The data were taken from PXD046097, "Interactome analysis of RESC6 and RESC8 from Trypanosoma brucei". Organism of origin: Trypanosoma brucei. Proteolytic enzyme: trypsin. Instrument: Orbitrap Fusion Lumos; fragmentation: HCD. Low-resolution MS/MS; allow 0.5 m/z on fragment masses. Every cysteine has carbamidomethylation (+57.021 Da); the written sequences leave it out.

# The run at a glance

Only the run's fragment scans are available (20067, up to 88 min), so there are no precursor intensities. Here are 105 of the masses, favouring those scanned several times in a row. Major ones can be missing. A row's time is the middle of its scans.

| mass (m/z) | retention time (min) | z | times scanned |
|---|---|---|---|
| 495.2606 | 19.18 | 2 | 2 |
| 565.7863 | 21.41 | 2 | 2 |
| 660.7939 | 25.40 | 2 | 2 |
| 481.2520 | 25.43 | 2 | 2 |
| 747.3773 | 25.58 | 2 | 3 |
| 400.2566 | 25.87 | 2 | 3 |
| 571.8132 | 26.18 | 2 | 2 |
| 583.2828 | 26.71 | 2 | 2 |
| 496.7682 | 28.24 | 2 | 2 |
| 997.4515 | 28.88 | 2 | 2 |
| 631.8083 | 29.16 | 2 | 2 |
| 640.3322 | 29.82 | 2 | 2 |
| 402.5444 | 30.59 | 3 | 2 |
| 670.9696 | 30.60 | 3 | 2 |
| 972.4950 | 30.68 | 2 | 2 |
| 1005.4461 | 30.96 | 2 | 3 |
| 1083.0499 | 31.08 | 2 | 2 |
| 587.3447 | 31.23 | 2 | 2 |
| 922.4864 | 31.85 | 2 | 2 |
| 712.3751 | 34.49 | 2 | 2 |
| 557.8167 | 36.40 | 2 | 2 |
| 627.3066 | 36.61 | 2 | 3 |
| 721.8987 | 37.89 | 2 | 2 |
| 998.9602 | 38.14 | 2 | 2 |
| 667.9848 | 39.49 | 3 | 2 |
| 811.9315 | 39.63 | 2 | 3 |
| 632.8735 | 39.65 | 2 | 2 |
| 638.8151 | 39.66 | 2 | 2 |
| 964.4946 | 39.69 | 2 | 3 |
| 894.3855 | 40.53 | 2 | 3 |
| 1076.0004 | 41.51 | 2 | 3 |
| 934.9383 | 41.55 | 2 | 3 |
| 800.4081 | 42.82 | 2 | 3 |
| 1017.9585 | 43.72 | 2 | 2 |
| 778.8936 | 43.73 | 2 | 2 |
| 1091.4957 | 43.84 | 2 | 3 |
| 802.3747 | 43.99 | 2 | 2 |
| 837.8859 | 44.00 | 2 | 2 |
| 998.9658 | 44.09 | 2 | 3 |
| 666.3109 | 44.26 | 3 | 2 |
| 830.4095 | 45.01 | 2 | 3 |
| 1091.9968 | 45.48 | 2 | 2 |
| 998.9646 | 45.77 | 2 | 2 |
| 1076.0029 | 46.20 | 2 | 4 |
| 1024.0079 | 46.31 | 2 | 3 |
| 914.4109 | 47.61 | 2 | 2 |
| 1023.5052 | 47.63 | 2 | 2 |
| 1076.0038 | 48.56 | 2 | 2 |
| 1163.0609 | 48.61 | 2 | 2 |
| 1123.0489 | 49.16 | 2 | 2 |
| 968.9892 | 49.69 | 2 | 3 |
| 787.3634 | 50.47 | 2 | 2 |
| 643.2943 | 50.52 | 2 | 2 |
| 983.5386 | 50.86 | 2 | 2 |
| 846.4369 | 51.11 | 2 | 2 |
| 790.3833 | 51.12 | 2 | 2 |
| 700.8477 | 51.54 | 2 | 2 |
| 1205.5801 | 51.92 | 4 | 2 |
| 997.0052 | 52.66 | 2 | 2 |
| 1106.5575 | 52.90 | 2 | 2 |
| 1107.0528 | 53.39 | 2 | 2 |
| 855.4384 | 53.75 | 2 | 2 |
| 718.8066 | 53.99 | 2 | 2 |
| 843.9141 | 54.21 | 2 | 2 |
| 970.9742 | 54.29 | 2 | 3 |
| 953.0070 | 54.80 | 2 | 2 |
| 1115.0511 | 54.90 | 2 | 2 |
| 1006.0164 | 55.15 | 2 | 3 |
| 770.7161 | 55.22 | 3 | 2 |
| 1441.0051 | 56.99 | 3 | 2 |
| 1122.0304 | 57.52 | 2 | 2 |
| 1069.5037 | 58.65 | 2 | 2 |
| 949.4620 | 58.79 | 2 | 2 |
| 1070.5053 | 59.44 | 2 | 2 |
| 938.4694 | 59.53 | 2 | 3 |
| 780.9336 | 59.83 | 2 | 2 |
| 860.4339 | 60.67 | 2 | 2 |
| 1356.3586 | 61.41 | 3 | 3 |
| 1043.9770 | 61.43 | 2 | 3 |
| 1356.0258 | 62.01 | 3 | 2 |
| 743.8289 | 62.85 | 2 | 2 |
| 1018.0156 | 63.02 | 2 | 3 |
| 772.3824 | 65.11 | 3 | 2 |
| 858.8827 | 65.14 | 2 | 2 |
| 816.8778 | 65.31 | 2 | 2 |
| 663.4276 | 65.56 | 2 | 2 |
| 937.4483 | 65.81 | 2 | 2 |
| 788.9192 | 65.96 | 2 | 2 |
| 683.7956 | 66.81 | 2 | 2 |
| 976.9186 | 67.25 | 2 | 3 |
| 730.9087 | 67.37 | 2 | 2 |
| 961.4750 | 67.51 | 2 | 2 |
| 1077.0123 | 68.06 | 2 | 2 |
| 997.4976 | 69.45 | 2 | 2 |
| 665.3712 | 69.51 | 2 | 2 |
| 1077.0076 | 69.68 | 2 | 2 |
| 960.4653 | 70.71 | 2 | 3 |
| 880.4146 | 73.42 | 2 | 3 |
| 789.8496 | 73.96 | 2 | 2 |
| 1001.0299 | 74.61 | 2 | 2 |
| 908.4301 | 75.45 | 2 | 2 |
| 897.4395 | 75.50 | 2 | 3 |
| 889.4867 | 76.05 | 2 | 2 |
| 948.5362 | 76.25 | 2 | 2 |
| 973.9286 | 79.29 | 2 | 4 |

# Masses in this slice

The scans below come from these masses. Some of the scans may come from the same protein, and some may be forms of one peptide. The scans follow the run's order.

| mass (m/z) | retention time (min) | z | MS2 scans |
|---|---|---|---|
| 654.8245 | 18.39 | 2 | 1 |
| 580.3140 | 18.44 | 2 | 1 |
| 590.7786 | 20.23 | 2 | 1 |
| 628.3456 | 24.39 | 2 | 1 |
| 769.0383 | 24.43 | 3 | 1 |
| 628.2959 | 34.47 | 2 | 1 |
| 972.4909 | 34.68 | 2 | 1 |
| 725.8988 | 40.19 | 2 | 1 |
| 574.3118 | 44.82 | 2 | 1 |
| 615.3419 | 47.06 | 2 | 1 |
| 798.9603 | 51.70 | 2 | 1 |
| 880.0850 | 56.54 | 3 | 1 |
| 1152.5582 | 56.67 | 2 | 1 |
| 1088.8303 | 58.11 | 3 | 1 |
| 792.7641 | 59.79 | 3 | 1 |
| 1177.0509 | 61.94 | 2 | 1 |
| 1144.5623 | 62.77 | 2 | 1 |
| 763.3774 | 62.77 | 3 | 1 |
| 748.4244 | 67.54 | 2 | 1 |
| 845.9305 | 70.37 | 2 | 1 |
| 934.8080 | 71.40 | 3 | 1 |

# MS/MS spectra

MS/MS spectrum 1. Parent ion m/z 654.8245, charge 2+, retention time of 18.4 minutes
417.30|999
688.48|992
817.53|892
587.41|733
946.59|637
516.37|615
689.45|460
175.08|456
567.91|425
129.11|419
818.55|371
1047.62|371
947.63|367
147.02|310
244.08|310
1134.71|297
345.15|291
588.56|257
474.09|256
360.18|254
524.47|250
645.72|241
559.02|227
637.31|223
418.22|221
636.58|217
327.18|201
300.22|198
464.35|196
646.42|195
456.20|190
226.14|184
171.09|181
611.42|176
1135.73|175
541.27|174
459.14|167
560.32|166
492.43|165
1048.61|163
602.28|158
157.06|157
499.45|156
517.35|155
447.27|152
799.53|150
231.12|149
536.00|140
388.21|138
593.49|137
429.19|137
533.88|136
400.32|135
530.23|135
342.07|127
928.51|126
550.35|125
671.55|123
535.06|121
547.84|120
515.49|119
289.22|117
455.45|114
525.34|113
Putative peptide: SSSTEETAVGGRK [almost certain, 99%]
Protein: Dynamin-type G domain-containing protein (Tb07.22O10.400, Q57XN3)
Peak assignments:
* 360.18 = y3
* 417.30 = y4
* 516.37 = y5
* 587.41 = y6
* 688.48 = y7
* 817.53 = y8
* 946.59 = y9
* 1047.62 = y10
* 524.47 = y10++
* 1134.71 = y11
* 567.91 = y11++
* 611.42 = y12++
* 175.08 = b2
* 129.11 = y1-H2O
* 799.53 = y8-H2O
* 928.51 = y9-H2O
* 157.06 = b2-H2O
* 244.08 = b3-H2O
* 345.15 = b4-H2O
* 147.02 = a2 or y1
* 400.32 = y4-NH3 or y8-H2O++
* 474.09 = y9++ or b5-H2O
* 645.72 = precursor-H2O++
* 418.22 = y4 M+1
* 517.35 = y5 M+1
* 588.56 = y6 M+1
* 689.45 = y7 M+1
* 818.55 = y8 M+1
* 947.63 = y9 M+1
* 1048.61 = y10 M+1
* 1135.73 = y11 M+1

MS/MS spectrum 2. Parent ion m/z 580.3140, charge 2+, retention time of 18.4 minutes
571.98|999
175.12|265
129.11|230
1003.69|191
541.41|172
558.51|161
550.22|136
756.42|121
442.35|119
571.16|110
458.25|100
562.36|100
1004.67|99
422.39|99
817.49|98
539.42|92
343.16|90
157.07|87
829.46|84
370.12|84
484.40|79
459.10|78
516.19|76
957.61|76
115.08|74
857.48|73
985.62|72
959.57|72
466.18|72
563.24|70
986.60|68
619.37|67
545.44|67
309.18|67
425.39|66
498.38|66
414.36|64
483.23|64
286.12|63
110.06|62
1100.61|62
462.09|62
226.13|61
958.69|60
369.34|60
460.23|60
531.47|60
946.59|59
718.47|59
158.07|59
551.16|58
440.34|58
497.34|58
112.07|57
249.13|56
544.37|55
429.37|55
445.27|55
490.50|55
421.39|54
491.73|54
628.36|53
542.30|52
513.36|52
Putative peptide: RGEVVSQTQR [almost certain, 99%]
Protein: Uncharacterized protein (Tb08.26A17.70, Q57XG0)
Peak assignments:
* 175.12 = y1
* 619.37 = y5
* 718.47 = y6
* 817.49 = y7
* 946.59 = y8
* 1003.69 = y9
* 343.16 = b3
* 442.35 = b4
* 541.41 = b5
* 628.36 = b6
* 756.42 = b7
* 857.48 = b8
* 157.07 = y1-H2O
* 286.12 = y2-NH3
* 425.39 = b4-NH3
* 129.11 = a1
* 414.36 = a4
* 513.36 = a5
* 829.46 = a8
* 571.16 = precursor-H2O++
* 542.30 = b5 M+1
* 1004.67 = y9 M+1

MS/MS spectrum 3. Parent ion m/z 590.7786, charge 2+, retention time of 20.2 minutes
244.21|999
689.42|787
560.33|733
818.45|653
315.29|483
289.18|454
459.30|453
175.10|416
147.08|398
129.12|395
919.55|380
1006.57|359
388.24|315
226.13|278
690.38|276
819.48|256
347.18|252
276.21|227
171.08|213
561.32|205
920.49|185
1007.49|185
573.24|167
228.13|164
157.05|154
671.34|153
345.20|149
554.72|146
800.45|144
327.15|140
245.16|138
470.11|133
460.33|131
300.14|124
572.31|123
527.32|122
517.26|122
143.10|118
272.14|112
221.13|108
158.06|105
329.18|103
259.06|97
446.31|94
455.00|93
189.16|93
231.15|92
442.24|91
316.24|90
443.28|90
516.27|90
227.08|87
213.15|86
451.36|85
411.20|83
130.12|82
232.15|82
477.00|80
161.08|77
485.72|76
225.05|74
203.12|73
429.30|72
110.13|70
Compared with scan 1, this peptide measures about 128.09 Da lighter. Moved by the same mass: that scan's y3 to 232.15 (y2 here), y4 to 289.18 (y3 here), y5 to 388.24 (y4 here), y6 to 459.30 (y5 here), y7 to 560.33 (y6 here).
Putative peptide: SSSTEETAVGGR [almost certain, 99%]
Protein: Dynamin-type G domain-containing protein (Tb07.22O10.400, Q57XN3)
Peak assignments:
* 232.15 = y2
* 289.18 = y3
* 388.24 = y4
* 459.30 = y5
* 560.33 = y6
* 689.42 = y7
* 818.45 = y8
* 919.55 = y9
* 1006.57 = y10
* 272.14 = y3-NH3
* 442.24 = y5-NH3
* 671.34 = y7-H2O
* 800.45 = y8-H2O
* 157.05 = b2-H2O
* 244.21 = b3-H2O
* 345.20 = b4-H2O
* 147.08 = a2
* 175.10 = b2 or y1
* 460.33 = y5 M+1
* 561.32 = y6 M+1
* 690.38 = y7 M+1
* 819.48 = y8 M+1
* 920.49 = y9 M+1
* 1007.49 = y10 M+1

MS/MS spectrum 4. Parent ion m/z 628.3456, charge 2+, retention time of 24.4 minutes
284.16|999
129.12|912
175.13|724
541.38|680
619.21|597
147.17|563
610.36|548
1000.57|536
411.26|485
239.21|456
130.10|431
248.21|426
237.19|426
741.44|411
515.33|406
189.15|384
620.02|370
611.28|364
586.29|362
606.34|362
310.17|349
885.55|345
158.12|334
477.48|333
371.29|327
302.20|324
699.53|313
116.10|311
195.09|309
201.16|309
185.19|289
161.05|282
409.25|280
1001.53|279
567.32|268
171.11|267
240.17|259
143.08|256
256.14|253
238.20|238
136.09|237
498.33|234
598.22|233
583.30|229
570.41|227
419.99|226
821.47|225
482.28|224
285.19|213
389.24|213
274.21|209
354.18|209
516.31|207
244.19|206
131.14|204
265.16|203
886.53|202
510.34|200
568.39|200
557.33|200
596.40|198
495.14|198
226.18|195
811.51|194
Putative peptide: VRDGELAPAATR [almost certain, 99%]
Protein: EF-hand domain-containing protein (Tb10.6k15.3810, Q38AR7)
Peak assignments:
* 175.13 = y1
* 515.33 = y5
* 586.29 = y6
* 699.53 = y7
* 885.55 = y9
* 1000.57 = y10
* 256.14 = b2
* 371.29 = b3
* 557.33 = b5
* 741.44 = b7
* 419.99 = b8++
* 541.38 = b11++
* 498.33 = y5-NH3
* 811.51 = y8-NH3
* 239.21 = b2-NH3
* 354.18 = b3-NH3
* 411.26 = b4-NH3
* 821.47 = b8-NH3
* 619.21 = precursor-H2O++
* 886.53 = y9 M+1
* 1001.53 = y10 M+1

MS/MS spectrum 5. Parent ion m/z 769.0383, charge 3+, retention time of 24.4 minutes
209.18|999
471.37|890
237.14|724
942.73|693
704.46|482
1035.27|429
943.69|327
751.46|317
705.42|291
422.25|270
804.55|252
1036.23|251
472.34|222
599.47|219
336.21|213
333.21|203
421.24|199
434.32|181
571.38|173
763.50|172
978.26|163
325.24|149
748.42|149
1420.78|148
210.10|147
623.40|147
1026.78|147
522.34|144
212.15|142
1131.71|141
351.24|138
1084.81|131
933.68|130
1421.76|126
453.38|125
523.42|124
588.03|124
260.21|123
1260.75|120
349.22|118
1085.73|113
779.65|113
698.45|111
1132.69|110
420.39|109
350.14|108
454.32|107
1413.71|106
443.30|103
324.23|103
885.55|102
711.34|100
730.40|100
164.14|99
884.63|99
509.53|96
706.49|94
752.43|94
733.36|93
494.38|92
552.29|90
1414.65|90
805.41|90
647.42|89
Putative peptide: HVNAPGATHCESCGEVKPNLK [almost certain, 99%]
Protein: RanBP2-type domain-containing protein (Tb10.70.1110, Q38B21)
Peak assignments:
* 260.21 = y2
* 471.37 = y4
* 599.47 = y5
* 698.45 = y6
* 884.63 = y8
* 1131.71 = y10
* 1260.75 = y11
* 1420.78 = y12
* 779.65 = y13++
* 942.73 = y17++
* 978.26 = y18++
* 1035.27 = y19++
* 1084.81 = y20++
* 237.14 = b2
* 351.24 = b3
* 422.25 = b4
* 647.42 = b7
* 324.23 = b7++
* 748.42 = b8
* 885.55 = b9
* 588.03 = b11++
* 804.55 = b15++
* 453.38 = y4-H2O
* 933.68 = y17-H2O++
* 333.21 = b3-H2O
* 730.40 = b8-H2O
* 209.18 = a2
* 421.24 = y11+++ or b12+++
* 472.34 = y4 M+1
* 1132.69 = y10 M+1
* 1421.76 = y12 M+1

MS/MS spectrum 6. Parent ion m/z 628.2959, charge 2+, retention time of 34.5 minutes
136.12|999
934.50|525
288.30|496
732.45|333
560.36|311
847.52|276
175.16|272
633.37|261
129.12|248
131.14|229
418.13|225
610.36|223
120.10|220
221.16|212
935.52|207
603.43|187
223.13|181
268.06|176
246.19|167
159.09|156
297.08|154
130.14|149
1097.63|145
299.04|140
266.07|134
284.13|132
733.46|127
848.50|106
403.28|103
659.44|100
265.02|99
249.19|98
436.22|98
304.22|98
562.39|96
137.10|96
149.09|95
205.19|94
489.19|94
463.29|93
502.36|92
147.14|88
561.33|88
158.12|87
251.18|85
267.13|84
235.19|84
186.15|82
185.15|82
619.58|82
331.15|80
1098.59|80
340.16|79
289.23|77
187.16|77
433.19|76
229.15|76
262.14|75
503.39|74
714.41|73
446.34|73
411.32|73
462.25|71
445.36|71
Putative peptide: GTYSDETVDLR [almost certain, 99%]
Protein: KOW domain-containing protein (Tb03.30P12.320, Q57ZE0)
Peak assignments:
* 175.16 = y1
* 288.30 = y2
* 403.28 = y3
* 502.36 = y4
* 603.43 = y5
* 732.45 = y6
* 847.52 = y7
* 934.50 = y8
* 1097.63 = y9
* 159.09 = b2
* 158.12 = y1-NH3
* 714.41 = y6-H2O
* 304.22 = b3-H2O
* 131.14 = a2
* 619.58 = precursor-H2O++
* 136.12 = Y immonium
* 733.46 = y6 M+1
* 848.50 = y7 M+1
* 935.52 = y8 M+1
* 1098.59 = y9 M+1

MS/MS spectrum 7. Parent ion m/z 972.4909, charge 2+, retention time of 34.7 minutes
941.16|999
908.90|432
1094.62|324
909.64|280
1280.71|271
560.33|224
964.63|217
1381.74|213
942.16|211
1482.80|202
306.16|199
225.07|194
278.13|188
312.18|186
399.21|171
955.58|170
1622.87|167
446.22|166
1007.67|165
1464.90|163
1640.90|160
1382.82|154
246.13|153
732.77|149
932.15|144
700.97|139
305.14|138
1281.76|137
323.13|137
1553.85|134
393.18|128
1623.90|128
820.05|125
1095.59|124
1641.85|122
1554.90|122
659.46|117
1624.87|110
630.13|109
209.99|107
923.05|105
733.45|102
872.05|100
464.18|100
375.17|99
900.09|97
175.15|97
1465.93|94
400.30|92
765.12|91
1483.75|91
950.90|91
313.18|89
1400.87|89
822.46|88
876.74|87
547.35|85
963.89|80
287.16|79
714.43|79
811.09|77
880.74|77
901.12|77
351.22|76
Putative peptide: no reliable match

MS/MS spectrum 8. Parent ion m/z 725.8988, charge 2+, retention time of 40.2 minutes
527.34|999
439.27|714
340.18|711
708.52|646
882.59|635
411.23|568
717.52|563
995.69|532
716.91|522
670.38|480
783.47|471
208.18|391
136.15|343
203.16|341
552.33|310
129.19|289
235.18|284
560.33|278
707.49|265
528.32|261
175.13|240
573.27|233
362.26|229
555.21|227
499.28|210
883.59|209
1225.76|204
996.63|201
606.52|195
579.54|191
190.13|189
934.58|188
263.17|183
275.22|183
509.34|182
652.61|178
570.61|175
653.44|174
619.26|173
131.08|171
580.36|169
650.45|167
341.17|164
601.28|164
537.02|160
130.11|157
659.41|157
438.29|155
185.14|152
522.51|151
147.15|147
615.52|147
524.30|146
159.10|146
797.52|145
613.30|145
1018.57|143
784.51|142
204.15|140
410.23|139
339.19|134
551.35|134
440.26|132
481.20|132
Putative peptide: QPMVIVLGNHSAGK [almost certain, 99%]
Protein: Dynamin-type G domain-containing protein (Tb07.22O10.400, Q57XN3)
Peak assignments:
* 147.15 = y1
* 204.15 = y2
* 275.22 = y3
* 362.26 = y4
* 499.28 = y5
* 613.30 = y6
* 670.38 = y7
* 783.47 = y8
* 882.59 = y9
* 995.69 = y10
* 1225.76 = y12
* 129.19 = y1-H2O
* 208.18 = b2-H2O
* 339.19 = b3-H2O
* 340.18 = b3-NH3
* 438.29 = b4-H2O
* 439.27 = b4-NH3
* 551.35 = b5-H2O
* 552.33 = b5-NH3
* 650.45 = b6-H2O
* 934.58 = b9-H2O
* 716.91 = precursor-H2O++
* 440.26 = b4-NH3 M+1
* 784.51 = y8 M+1
* 883.59 = y9 M+1
* 996.63 = y10 M+1

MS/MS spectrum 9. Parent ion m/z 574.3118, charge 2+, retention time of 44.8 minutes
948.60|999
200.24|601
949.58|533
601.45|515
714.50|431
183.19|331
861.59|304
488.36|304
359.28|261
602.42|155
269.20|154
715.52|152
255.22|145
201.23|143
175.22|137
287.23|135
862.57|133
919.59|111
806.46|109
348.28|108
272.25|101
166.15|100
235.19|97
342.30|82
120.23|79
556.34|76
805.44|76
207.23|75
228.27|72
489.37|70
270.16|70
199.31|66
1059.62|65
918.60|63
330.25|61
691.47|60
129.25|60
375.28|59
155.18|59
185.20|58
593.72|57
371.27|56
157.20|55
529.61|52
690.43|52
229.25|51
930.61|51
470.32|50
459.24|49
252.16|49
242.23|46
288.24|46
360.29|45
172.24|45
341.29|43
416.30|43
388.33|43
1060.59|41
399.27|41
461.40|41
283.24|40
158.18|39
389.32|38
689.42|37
Putative peptide: AQSFLIESPR [almost certain, 99%]
Protein: Inosine-5'-monophosphate dehydrogenase (Tb05.1P6.110, Q57ZS7)
Peak assignments:
* 175.22 = y1
* 272.25 = y2
* 359.28 = y3
* 488.36 = y4
* 601.45 = y5
* 714.50 = y6
* 861.59 = y7
* 948.60 = y8
* 200.24 = b2
* 287.23 = b3
* 157.20 = y1-H2O
* 255.22 = y2-NH3
* 341.29 = y3-H2O
* 342.30 = y3-NH3
* 470.32 = y4-H2O
* 930.61 = y8-H2O
* 1059.62 = y9-NH3
* 183.19 = b2-NH3
* 269.20 = b3-H2O
* 416.30 = b4-H2O
* 172.24 = a2
* 120.23 = F immonium
* 360.29 = y3 M+1
* 489.37 = y4 M+1
* 602.42 = y5 M+1
* 715.52 = y6 M+1
* 862.57 = y7 M+1
* 949.58 = y8 M+1
* 1060.59 = y9-NH3 M+1

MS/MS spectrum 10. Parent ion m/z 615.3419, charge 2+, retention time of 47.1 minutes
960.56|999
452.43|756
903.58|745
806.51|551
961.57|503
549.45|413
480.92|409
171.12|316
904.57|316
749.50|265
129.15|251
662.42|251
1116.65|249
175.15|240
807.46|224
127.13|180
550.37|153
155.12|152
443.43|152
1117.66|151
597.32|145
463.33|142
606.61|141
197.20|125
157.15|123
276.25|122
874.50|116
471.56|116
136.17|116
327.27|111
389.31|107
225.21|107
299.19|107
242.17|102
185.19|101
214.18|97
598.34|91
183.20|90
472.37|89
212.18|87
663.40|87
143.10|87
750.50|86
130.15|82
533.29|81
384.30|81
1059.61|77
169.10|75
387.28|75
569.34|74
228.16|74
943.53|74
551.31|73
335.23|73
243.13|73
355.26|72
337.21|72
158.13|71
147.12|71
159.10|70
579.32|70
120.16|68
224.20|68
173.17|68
Putative peptide: IGVGPGSICITR [almost certain, 99%]
Protein: Inosine-5'-monophosphate dehydrogenase (Tb05.1P6.110, Q57ZS7)
Peak assignments:
* 175.15 = y1
* 276.25 = y2
* 389.31 = y3
* 549.45 = y4
* 662.42 = y5
* 749.50 = y6
* 806.51 = y7
* 903.58 = y8
* 452.43 = y8++
* 960.56 = y9
* 480.92 = y9++
* 1059.61 = y10
* 1116.65 = y11
* 171.12 = b2
* 327.27 = b4
* 157.15 = y1-H2O
* 443.43 = y8-H2O++
* 943.53 = y9-NH3
* 463.33 = b6-H2O
* 143.10 = a2
* 242.17 = a3
* 299.19 = a4
* 606.61 = precursor-H2O++
* 750.50 = y6 M+1
* 807.46 = y7 M+1
* 904.57 = y8 M+1
* 961.57 = y9 M+1
* 1117.66 = y11 M+1

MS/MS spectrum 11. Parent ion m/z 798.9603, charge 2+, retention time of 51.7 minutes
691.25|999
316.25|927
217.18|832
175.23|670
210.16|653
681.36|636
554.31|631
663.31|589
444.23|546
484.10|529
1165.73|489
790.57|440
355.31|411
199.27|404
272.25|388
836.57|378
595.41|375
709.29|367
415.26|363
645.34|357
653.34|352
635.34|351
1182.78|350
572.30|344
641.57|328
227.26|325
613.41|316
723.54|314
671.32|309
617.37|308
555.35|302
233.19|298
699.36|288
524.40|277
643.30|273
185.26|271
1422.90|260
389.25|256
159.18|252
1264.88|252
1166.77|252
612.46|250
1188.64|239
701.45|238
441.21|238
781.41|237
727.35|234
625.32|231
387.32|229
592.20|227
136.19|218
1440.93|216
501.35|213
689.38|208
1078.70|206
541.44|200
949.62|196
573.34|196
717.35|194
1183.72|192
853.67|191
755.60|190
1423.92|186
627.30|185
Putative peptide: SEVVSEILQAPLRR [almost certain, 99%]
Protein: Dynamin-type G domain-containing protein (Tb07.22O10.400, Q57XN3)
Peak assignments:
* 175.23 = y1
* 541.44 = y4
* 612.46 = y5
* 853.67 = y7
* 484.10 = y8++
* 1182.78 = y10
* 592.20 = y10++
* 641.57 = y11++
* 691.25 = y12++
* 755.60 = y13++
* 217.18 = b2
* 316.25 = b3
* 415.26 = b4
* 1422.90 = b13
* 524.40 = y4-NH3
* 723.54 = y6-NH3
* 949.62 = y8-NH3
* 1078.70 = y9-NH3
* 1264.88 = y11-NH3
* 613.41 = b6-H2O
* 387.32 = a4
* 1183.72 = y10 M+1
* 1423.92 = b13 M+1

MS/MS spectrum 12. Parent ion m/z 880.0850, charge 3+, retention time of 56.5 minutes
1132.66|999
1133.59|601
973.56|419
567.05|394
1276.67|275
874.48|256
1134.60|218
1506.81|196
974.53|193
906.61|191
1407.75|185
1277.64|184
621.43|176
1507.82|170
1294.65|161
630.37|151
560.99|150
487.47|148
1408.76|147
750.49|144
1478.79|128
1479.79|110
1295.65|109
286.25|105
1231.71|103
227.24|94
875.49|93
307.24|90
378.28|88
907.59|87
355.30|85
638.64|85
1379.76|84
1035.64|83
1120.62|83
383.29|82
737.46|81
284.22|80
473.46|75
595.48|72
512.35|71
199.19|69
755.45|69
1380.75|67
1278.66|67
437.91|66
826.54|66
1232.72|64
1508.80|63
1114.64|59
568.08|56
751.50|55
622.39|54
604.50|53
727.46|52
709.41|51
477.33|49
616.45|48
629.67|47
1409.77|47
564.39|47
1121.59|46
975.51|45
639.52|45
Putative peptide: ERTQDEDVFSSLVPEGVEGSVACK [almost certain, 99%]
Protein: Inosine-5'-monophosphate dehydrogenase (Tb05.1P6.110, Q57ZS7)
Peak assignments:
* 307.24 = y2
* 378.28 = y3
* 477.33 = y4
* 564.39 = y5
* 621.43 = y6
* 750.49 = y7
* 906.61 = y9
* 1035.64 = y10
* 1132.66 = y11
* 567.05 = y11++
* 1231.71 = y12
* 616.45 = y12++
* 286.25 = b2
* 630.37 = b5
* 874.48 = b7
* 437.91 = b7++
* 973.56 = b8
* 1120.62 = b9
* 560.99 = b9++
* 1294.65 = b11
* 1407.75 = b12
* 1506.81 = b13
* 1114.64 = y11-H2O
* 1276.67 = b11-H2O
* 487.47 = b8++ or a4
* 622.39 = y6 M+1
* 751.50 = y7 M+1
* 875.49 = b7 M+1
* 907.59 = y9 M+1
* 974.53 = b8 M+1
* 1121.59 = b9 M+1
* 1133.59 = y11 M+1
* 1232.72 = y12 M+1
* 1295.65 = b11 M+1
* 1408.76 = b12 M+1
* 1507.82 = b13 M+1

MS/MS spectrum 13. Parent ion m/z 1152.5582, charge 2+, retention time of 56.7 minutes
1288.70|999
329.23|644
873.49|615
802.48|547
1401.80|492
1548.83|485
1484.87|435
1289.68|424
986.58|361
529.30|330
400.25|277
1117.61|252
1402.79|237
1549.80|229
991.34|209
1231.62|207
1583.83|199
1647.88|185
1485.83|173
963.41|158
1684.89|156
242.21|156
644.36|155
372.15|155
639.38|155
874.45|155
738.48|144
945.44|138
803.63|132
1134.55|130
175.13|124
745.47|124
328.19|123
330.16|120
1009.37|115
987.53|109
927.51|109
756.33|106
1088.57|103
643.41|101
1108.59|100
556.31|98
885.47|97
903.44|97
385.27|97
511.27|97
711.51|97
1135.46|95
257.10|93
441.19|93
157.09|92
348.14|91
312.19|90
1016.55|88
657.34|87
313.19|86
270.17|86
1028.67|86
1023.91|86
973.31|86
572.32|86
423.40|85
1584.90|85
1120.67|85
Putative peptide: AIGAGADTVM(ox)LGNMLAGTDEAPGR [almost certain, 99%]
Protein: Inosine-5'-monophosphate dehydrogenase (Tb05.1P6.110, Q57ZS7)
Peak assignments:
* 175.13 = y1
* 329.23 = y3
* 400.25 = y4
* 529.30 = y5
* 644.36 = y6
* 745.47 = y7
* 802.48 = y8
* 873.49 = y9
* 986.58 = y10
* 1117.61 = y11
* 1231.62 = y12
* 1288.70 = y13
* 1401.80 = y14
* 1548.83 = y15
* 1647.88 = y16
* 242.21 = b3
* 441.19 = b6
* 556.31 = b7
* 657.34 = b8
* 756.33 = b9
* 903.44 = b10
* 1016.55 = b11
* 312.19 = y3-NH3
* 511.27 = y5-H2O
* 423.40 = b6-H2O
* 639.38 = b8-H2O
* 738.48 = b9-H2O
* 885.47 = b10-H2O
* 1484.87 = b16-H2O
* 157.09 = y1-H2O or a2
* 803.63 = y8 M+1
* 874.45 = y9 M+1
* 987.53 = y10 M+1
* 1289.68 = y13 M+1
* 1402.79 = y14 M+1
* 1549.80 = y15 M+1

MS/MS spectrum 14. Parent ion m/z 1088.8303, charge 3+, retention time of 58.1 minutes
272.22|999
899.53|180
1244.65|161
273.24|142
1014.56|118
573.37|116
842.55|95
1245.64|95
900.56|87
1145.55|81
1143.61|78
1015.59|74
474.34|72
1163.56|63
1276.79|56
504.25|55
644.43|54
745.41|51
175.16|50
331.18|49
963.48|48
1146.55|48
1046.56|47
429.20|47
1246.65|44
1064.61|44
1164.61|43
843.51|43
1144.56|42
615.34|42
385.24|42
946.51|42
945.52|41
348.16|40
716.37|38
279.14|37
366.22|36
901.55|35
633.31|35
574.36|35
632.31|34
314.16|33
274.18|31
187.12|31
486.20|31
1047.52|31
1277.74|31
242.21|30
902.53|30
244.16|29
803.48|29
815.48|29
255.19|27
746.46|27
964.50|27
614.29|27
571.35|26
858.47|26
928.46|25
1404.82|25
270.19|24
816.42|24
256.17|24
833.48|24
Putative peptide: SGVSPTDDGFTVIQSGEDDITEDGPTAVSDPR [almost certain, 99%]
Protein: Dynamin-type G domain-containing protein (Tb07.22O10.400, Q57XN3)
Peak assignments:
* 175.16 = y1
* 272.22 = y2
* 474.34 = y4
* 573.37 = y5
* 745.41 = y7
* 842.55 = y8
* 899.53 = y9
* 1014.56 = y10
* 1143.61 = y11
* 1244.65 = y12
* 244.16 = b3
* 331.18 = b4
* 963.48 = b10
* 1064.61 = b11
* 1163.56 = b12
* 1276.79 = b13
* 1404.82 = b14
* 255.19 = y2-NH3
* 1046.56 = b11-H2O
* 1145.55 = b12-H2O
* 574.36 = y5 M+1
* 746.46 = y7 M+1
* 843.51 = y8 M+1
* 900.56 = y9 M+1
* 964.50 = b10 M+1
* 1015.59 = y10 M+1
* 1047.52 = b11-H2O M+1
* 1144.56 = y11 M+1
* 1146.55 = b12-H2O M+1
* 1164.61 = b12 M+1
* 1245.64 = y12 M+1
* 1277.74 = b13 M+1

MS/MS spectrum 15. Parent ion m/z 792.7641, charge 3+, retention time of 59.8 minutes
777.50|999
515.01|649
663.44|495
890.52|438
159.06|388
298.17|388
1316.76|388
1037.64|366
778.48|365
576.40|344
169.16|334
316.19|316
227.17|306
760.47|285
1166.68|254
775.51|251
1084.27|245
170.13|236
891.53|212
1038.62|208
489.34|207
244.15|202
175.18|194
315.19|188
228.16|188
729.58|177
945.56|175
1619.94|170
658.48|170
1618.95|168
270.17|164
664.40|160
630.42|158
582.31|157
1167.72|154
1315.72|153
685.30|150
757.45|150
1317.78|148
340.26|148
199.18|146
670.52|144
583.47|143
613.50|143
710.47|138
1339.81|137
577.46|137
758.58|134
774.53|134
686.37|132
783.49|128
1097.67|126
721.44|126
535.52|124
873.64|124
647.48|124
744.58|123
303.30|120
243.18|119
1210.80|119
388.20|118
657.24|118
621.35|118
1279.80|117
Putative peptide: WKDTVKPEILEFLNSSSVAGR [almost certain, 99%]
Protein: Dynamin-type G domain-containing protein (Tb07.22O10.400, Q57XN3)
Peak assignments:
* 175.18 = y1
* 303.30 = y3
* 489.34 = y5
* 576.40 = y6
* 663.44 = y7
* 777.50 = y8
* 890.52 = y9
* 1166.68 = y11
* 1279.80 = y12
* 1618.95 = y15
* 315.19 = b2
* 630.42 = b5
* 1097.67 = b9
* 1210.80 = b10
* 1339.81 = b11
* 670.52 = b11++
* 760.47 = y8-NH3
* 298.17 = b2-NH3
* 1037.64 = y10 or b18++
* 159.06 = W immonium
* 577.46 = y6 M+1
* 664.40 = y7 M+1
* 778.48 = y8 M+1
* 891.53 = y9 M+1
* 1167.72 = y11 M+1
* 1619.94 = y15 M+1

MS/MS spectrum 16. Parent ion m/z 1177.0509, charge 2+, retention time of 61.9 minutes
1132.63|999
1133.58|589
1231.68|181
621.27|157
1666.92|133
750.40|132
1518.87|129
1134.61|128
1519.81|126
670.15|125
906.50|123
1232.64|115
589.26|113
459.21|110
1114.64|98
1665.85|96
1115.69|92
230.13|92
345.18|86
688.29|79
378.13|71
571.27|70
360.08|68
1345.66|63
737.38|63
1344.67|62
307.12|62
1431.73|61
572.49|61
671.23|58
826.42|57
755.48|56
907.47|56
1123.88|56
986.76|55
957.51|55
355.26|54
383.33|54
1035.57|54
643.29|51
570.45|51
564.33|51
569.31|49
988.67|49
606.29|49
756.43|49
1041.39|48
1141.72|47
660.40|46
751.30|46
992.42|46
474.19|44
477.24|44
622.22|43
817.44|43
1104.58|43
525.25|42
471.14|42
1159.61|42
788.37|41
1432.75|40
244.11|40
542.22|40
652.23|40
Compared with scan 12, this peptide measures about 285.15 Da lighter. Shared peaks include that scan's y4, y5, y6, y7, y9, y10, y11 and y12. Moved by the same mass: scan 12's b5 to 345.18 (b3 here), b7 to 589.26 (b5 here), b8 to 688.29 (b6 here).
Putative peptide: TQDEDVFSSLVPEGVEGSVACK [almost certain, 99%]
Protein: Inosine-5'-monophosphate dehydrogenase (Tb05.1P6.110, Q57ZS7)
Peak assignments:
* 307.12 = y2
* 378.13 = y3
* 477.24 = y4
* 564.33 = y5
* 621.27 = y6
* 750.40 = y7
* 906.50 = y9
* 1035.57 = y10
* 1132.63 = y11
* 1231.68 = y12
* 1344.67 = y13
* 1431.73 = y14
* 1518.87 = y15
* 1665.85 = y16
* 230.13 = b2
* 345.18 = b3
* 474.19 = b4
* 589.26 = b5
* 688.29 = b6
* 459.21 = y4-H2O
* 1114.64 = y11-H2O
* 571.27 = b5-H2O
* 817.44 = b7-H2O
* 992.42 = b9-NH3
* 1104.58 = b10-H2O
* 660.40 = a6
* 622.22 = y6 M+1
* 751.30 = y7 M+1
* 907.47 = y9 M+1
* 1133.58 = y11 M+1
* 1232.64 = y12 M+1
* 1345.66 = y13 M+1
* 1432.75 = y14 M+1
* 1519.81 = y15 M+1

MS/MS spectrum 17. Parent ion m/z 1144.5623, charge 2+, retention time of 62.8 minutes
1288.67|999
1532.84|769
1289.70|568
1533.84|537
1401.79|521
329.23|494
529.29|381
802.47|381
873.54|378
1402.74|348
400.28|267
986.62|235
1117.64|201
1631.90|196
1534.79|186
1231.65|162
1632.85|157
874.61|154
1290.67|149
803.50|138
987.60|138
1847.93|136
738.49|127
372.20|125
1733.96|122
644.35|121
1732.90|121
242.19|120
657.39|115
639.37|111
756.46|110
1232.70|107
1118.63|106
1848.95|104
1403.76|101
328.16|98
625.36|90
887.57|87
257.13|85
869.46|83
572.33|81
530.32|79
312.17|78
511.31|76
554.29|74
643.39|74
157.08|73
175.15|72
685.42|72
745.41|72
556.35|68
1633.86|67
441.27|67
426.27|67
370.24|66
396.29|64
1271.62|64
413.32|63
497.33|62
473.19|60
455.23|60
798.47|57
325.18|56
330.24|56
Against scan 13, the neutral mass is about 15.99 Da lighter. Shared peaks include that scan's y7, y8, y9, y10, y11, y12, y13 and y14. Shifted by that mass: scan 13's b10 to 887.57, y15 to 1532.84, y16 to 1631.90.
Putative peptide: AIGAGADTVMLGNMLAGTDEAPGR [almost certain, 99%]
Protein: Inosine-5'-monophosphate dehydrogenase (Tb05.1P6.110, Q57ZS7)
Peak assignments:
* 175.15 = y1
* 329.23 = y3
* 400.28 = y4
* 529.29 = y5
* 644.35 = y6
* 745.41 = y7
* 802.47 = y8
* 873.54 = y9
* 986.62 = y10
* 1117.64 = y11
* 1231.65 = y12
* 1288.67 = y13
* 1401.79 = y14
* 1532.84 = y15
* 1631.90 = y16
* 1732.90 = y17
* 1847.93 = y18
* 242.19 = b3
* 370.24 = b5
* 441.27 = b6
* 556.35 = b7
* 657.39 = b8
* 756.46 = b9
* 887.57 = b10
* 312.17 = y3-NH3
* 511.31 = y5-H2O
* 1271.62 = y13-NH3
* 639.37 = b8-H2O
* 738.49 = b9-H2O
* 869.46 = b10-H2O
* 413.32 = a6
* 530.32 = y5 M+1
* 803.50 = y8 M+1
* 874.61 = y9 M+1
* 987.60 = y10 M+1
* 1118.63 = y11 M+1
* 1232.70 = y12 M+1
* 1289.70 = y13 M+1
* 1402.74 = y14 M+1
* 1533.84 = y15 M+1
* 1632.85 = y16 M+1
* 1733.96 = y17 M+1
* 1848.95 = y18 M+1

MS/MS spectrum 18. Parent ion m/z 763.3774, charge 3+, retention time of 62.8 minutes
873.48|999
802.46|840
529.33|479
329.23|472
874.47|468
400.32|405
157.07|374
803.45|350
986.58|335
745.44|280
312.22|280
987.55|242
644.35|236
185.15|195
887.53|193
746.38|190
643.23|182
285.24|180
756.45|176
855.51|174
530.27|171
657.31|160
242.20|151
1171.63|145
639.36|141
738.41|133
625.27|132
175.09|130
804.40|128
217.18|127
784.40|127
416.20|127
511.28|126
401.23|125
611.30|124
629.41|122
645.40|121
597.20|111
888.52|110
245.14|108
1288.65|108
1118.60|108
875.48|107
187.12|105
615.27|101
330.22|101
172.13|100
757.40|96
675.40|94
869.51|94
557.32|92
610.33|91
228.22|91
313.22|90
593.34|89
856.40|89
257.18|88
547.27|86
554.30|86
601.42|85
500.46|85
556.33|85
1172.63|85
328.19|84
Same neutral mass as scan 17, at another charge and at about the same time. Recurring here: scan 17's y4, y5, y6, y7, y8, y9, y10 and y13.
Putative peptide: AIGAGADTVMLGNMLAGTDEAPGR [almost certain, 99%]
Protein: Inosine-5'-monophosphate dehydrogenase (Tb05.1P6.110, Q57ZS7)
Peak assignments:
* 175.09 = y1
* 329.23 = y3
* 400.32 = y4
* 529.33 = y5
* 644.35 = y6
* 745.44 = y7
* 802.46 = y8
* 873.48 = y9
* 986.58 = y10
* 1288.65 = y13
* 185.15 = b2
* 242.20 = b3
* 556.33 = b7
* 657.31 = b8
* 756.45 = b9
* 887.53 = b10
* 1171.63 = b13
* 312.22 = y3-NH3
* 511.28 = y5-H2O
* 784.40 = y8-H2O
* 639.36 = b8-H2O
* 738.41 = b9-H2O
* 869.51 = b10-H2O
* 285.24 = a4
* 629.41 = a8
* 401.23 = y4 M+1
* 530.27 = y5 M+1
* 645.40 = y6 M+1
* 757.40 = b9 M+1
* 803.45 = y8 M+1
* 874.47 = y9 M+1
* 888.52 = b10 M+1
* 987.55 = y10 M+1
* 1172.63 = b13 M+1

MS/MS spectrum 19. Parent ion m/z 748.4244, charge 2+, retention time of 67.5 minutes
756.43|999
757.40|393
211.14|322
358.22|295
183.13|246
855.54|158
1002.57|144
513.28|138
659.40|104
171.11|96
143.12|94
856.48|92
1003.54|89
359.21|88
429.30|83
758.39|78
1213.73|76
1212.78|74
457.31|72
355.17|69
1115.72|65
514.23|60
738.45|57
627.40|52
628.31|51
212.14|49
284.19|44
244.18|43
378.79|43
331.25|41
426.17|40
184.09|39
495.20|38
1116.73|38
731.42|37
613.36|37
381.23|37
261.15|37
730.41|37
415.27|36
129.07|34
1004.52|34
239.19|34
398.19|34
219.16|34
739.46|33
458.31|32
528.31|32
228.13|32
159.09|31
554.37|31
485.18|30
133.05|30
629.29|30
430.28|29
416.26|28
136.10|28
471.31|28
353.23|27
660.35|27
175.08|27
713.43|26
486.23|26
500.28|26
Putative peptide: GILPLFVPPCASPK [almost certain, 99%]
Protein: Piwi-like protein 1 (Tb10.70.5520, Q38C22)
Peak assignments:
* 244.18 = y2
* 331.25 = y3
* 659.40 = y6
* 756.43 = y7
* 378.79 = y7++
* 855.54 = y8
* 1002.57 = y9
* 1115.72 = y10
* 1212.78 = y11
* 171.11 = b2
* 284.19 = b3
* 381.23 = b4
* 738.45 = y7-H2O
* 143.12 = a2
* 353.23 = a4
* 660.35 = y6 M+1
* 757.40 = y7 M+1
* 856.48 = y8 M+1
* 1003.54 = y9 M+1
* 1116.73 = y10 M+1

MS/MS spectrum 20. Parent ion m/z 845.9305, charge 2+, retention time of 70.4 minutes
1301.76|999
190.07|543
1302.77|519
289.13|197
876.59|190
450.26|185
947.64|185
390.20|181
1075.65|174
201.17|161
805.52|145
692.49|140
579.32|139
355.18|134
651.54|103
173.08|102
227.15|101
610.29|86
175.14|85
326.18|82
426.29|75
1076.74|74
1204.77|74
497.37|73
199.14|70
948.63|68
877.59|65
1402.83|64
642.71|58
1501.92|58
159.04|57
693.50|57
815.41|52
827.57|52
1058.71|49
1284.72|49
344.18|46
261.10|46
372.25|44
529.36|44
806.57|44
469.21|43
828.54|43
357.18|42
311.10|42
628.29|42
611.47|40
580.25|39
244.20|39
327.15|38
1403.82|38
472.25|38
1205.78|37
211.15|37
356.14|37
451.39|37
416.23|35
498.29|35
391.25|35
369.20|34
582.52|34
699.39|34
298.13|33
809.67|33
Putative peptide: (ac)-M(ox)VTPEQAALIEGAFR [almost certain, 99%]
Protein: EF-hand domain-containing protein (Tb10.6k15.3810, Q38AR7)
Peak assignments:
* 175.14 = y1
* 450.26 = y4
* 579.32 = y5
* 692.49 = y6
* 805.52 = y7
* 876.59 = y8
* 947.64 = y9
* 1075.65 = y10
* 1204.77 = y11
* 1301.76 = y12
* 651.54 = y12++
* 1402.83 = y13
* 1501.92 = y14
* 190.07 = b1
* 289.13 = b2
* 390.20 = b3
* 815.41 = b7
* 1058.71 = y10-NH3
* 529.36 = y10-H2O++
* 1284.72 = y12-NH3
* 372.25 = b3-H2O
* 469.21 = b4-H2O
* 261.10 = a2
* 391.25 = b3 M+1
* 451.39 = y4 M+1
* 580.25 = y5 M+1
* 693.50 = y6 M+1
* 806.57 = y7 M+1
* 877.59 = y8 M+1
* 948.63 = y9 M+1
* 1076.74 = y10 M+1
* 1205.78 = y11 M+1
* 1302.77 = y12 M+1
* 1403.82 = y13 M+1

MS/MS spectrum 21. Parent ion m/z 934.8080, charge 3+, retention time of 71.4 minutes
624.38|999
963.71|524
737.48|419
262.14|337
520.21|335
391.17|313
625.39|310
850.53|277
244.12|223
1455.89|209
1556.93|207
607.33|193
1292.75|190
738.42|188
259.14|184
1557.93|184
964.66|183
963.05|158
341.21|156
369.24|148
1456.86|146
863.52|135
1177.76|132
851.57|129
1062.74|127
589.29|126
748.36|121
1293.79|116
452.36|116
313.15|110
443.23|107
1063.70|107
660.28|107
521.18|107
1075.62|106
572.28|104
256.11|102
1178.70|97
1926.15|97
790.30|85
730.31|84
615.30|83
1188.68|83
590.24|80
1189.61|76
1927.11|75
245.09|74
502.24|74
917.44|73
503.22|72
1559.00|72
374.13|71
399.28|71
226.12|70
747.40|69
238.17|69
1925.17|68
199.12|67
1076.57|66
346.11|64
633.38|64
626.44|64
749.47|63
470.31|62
Putative peptide: (ac)-SFNESASIPTGLTYDDVLIIPQHSR [almost certain, 99%]
Protein: Inosine-5'-monophosphate dehydrogenase (Tb05.1P6.110, Q57ZS7)
Peak assignments:
* 262.14 = y2
* 399.28 = y3
* 624.38 = y5
* 737.48 = y6
* 369.24 = y6++
* 850.53 = y7
* 963.71 = y8
* 1062.74 = y9
* 1177.76 = y10
* 1292.75 = y11
* 1455.89 = y12
* 1556.93 = y13
* 1925.17 = y17
* 963.05 = y17++
* 391.17 = b3
* 520.21 = b4
* 607.33 = b5
* 1076.57 = b10
* 244.12 = y2-H2O
* 259.14 = b2-H2O
* 374.13 = b3-NH3
* 502.24 = b4-H2O
* 589.29 = b5-H2O
* 660.28 = b6-H2O
* 748.36 = b7-NH3
* 521.18 = b4 M+1
* 625.39 = y5 M+1
* 738.42 = y6 M+1
* 749.47 = b7-NH3 M+1
* 851.57 = y7 M+1
* 964.66 = y8 M+1
* 1063.70 = y9 M+1
* 1178.70 = y10 M+1
* 1293.79 = y11 M+1
* 1456.86 = y12 M+1
* 1557.93 = y13 M+1
* 1926.15 = y17 M+1

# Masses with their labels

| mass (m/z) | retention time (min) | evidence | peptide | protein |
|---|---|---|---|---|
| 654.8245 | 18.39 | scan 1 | SSSTEETAVGGRK | Tb07.22O10.400 |
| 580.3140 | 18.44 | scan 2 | RGEVVSQTQR | Tb08.26A17.70 |
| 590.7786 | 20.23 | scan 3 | SSSTEETAVGGR | Tb07.22O10.400 |
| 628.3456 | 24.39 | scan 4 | VRDGELAPAATR | EF-hand domain-containing protein (Q38AR7) |
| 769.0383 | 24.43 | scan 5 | HVNAPGATHCESCGEVKPNLK | RanBP2-type domain-containing protein (Q38B21) |
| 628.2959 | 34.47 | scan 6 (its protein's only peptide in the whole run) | GTYSDETVDLR | Tb03.30P12.320 (rests on one peptide) |
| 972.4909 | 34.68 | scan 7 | unlabelled | - |
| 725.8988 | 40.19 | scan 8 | QPMVIVLGNHSAGK | Tb07.22O10.400 |
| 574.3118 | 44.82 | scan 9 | AQSFLIESPR | Tb05.1P6.110 |
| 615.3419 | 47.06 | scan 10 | IGVGPGSICITR | Tb05.1P6.110 |
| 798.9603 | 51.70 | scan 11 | SEVVSEILQAPLRR | Tb07.22O10.400 |
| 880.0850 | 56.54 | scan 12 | ERTQDEDVFSSLVPEGVEGSVACK | Tb05.1P6.110 |
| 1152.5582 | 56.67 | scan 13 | AIGAGADTVM(ox)LGNMLAGTDEAPGR | Tb05.1P6.110 |
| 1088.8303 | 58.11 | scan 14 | SGVSPTDDGFTVIQSGEDDITEDGPTAVSDPR | Tb07.22O10.400 |
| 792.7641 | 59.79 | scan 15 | WKDTVKPEILEFLNSSSVAGR | Tb07.22O10.400 |
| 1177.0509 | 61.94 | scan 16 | TQDEDVFSSLVPEGVEGSVACK | Tb05.1P6.110 |
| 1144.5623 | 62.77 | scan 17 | AIGAGADTVMLGNMLAGTDEAPGR | Tb05.1P6.110 |
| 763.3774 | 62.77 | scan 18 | AIGAGADTVMLGNMLAGTDEAPGR | Tb05.1P6.110 |
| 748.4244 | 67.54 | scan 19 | GILPLFVPPCASPK | Piwi-like protein 1 (Q38C22) |
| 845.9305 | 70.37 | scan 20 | (ac)-M(ox)VTPEQAALIEGAFR | EF-hand domain-containing protein (Q38AR7) |
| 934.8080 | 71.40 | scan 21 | (ac)-SFNESASIPTGLTYDDVLIIPQHSR | Tb05.1P6.110 |

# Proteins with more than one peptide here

- Scans 1, 3, 8, 11, 14 and 15: 6 peptides of Dynamin-type G domain-containing protein (Tb07.22O10.400, Q57XN3). These scans cover residues 128-141, 156-187, 361-373, 397-410 and 524-544 of its 600 residues.
- Scans 4 and 20: 2 peptides of EF-hand domain-containing protein (Tb10.6k15.3810, Q38AR7). These scans cover residues 1-15 and 42-53 of its 320 residues.
- Scans 9, 10, 12, 13, 16, 17, 18 and 21: 6 peptides of Inosine-5'-monophosphate dehydrogenase (Tb05.1P6.110, Q57ZS7). These scans cover residues 2-26, 94-103, 310-321, 363-386 and 414-437 of its 491 residues.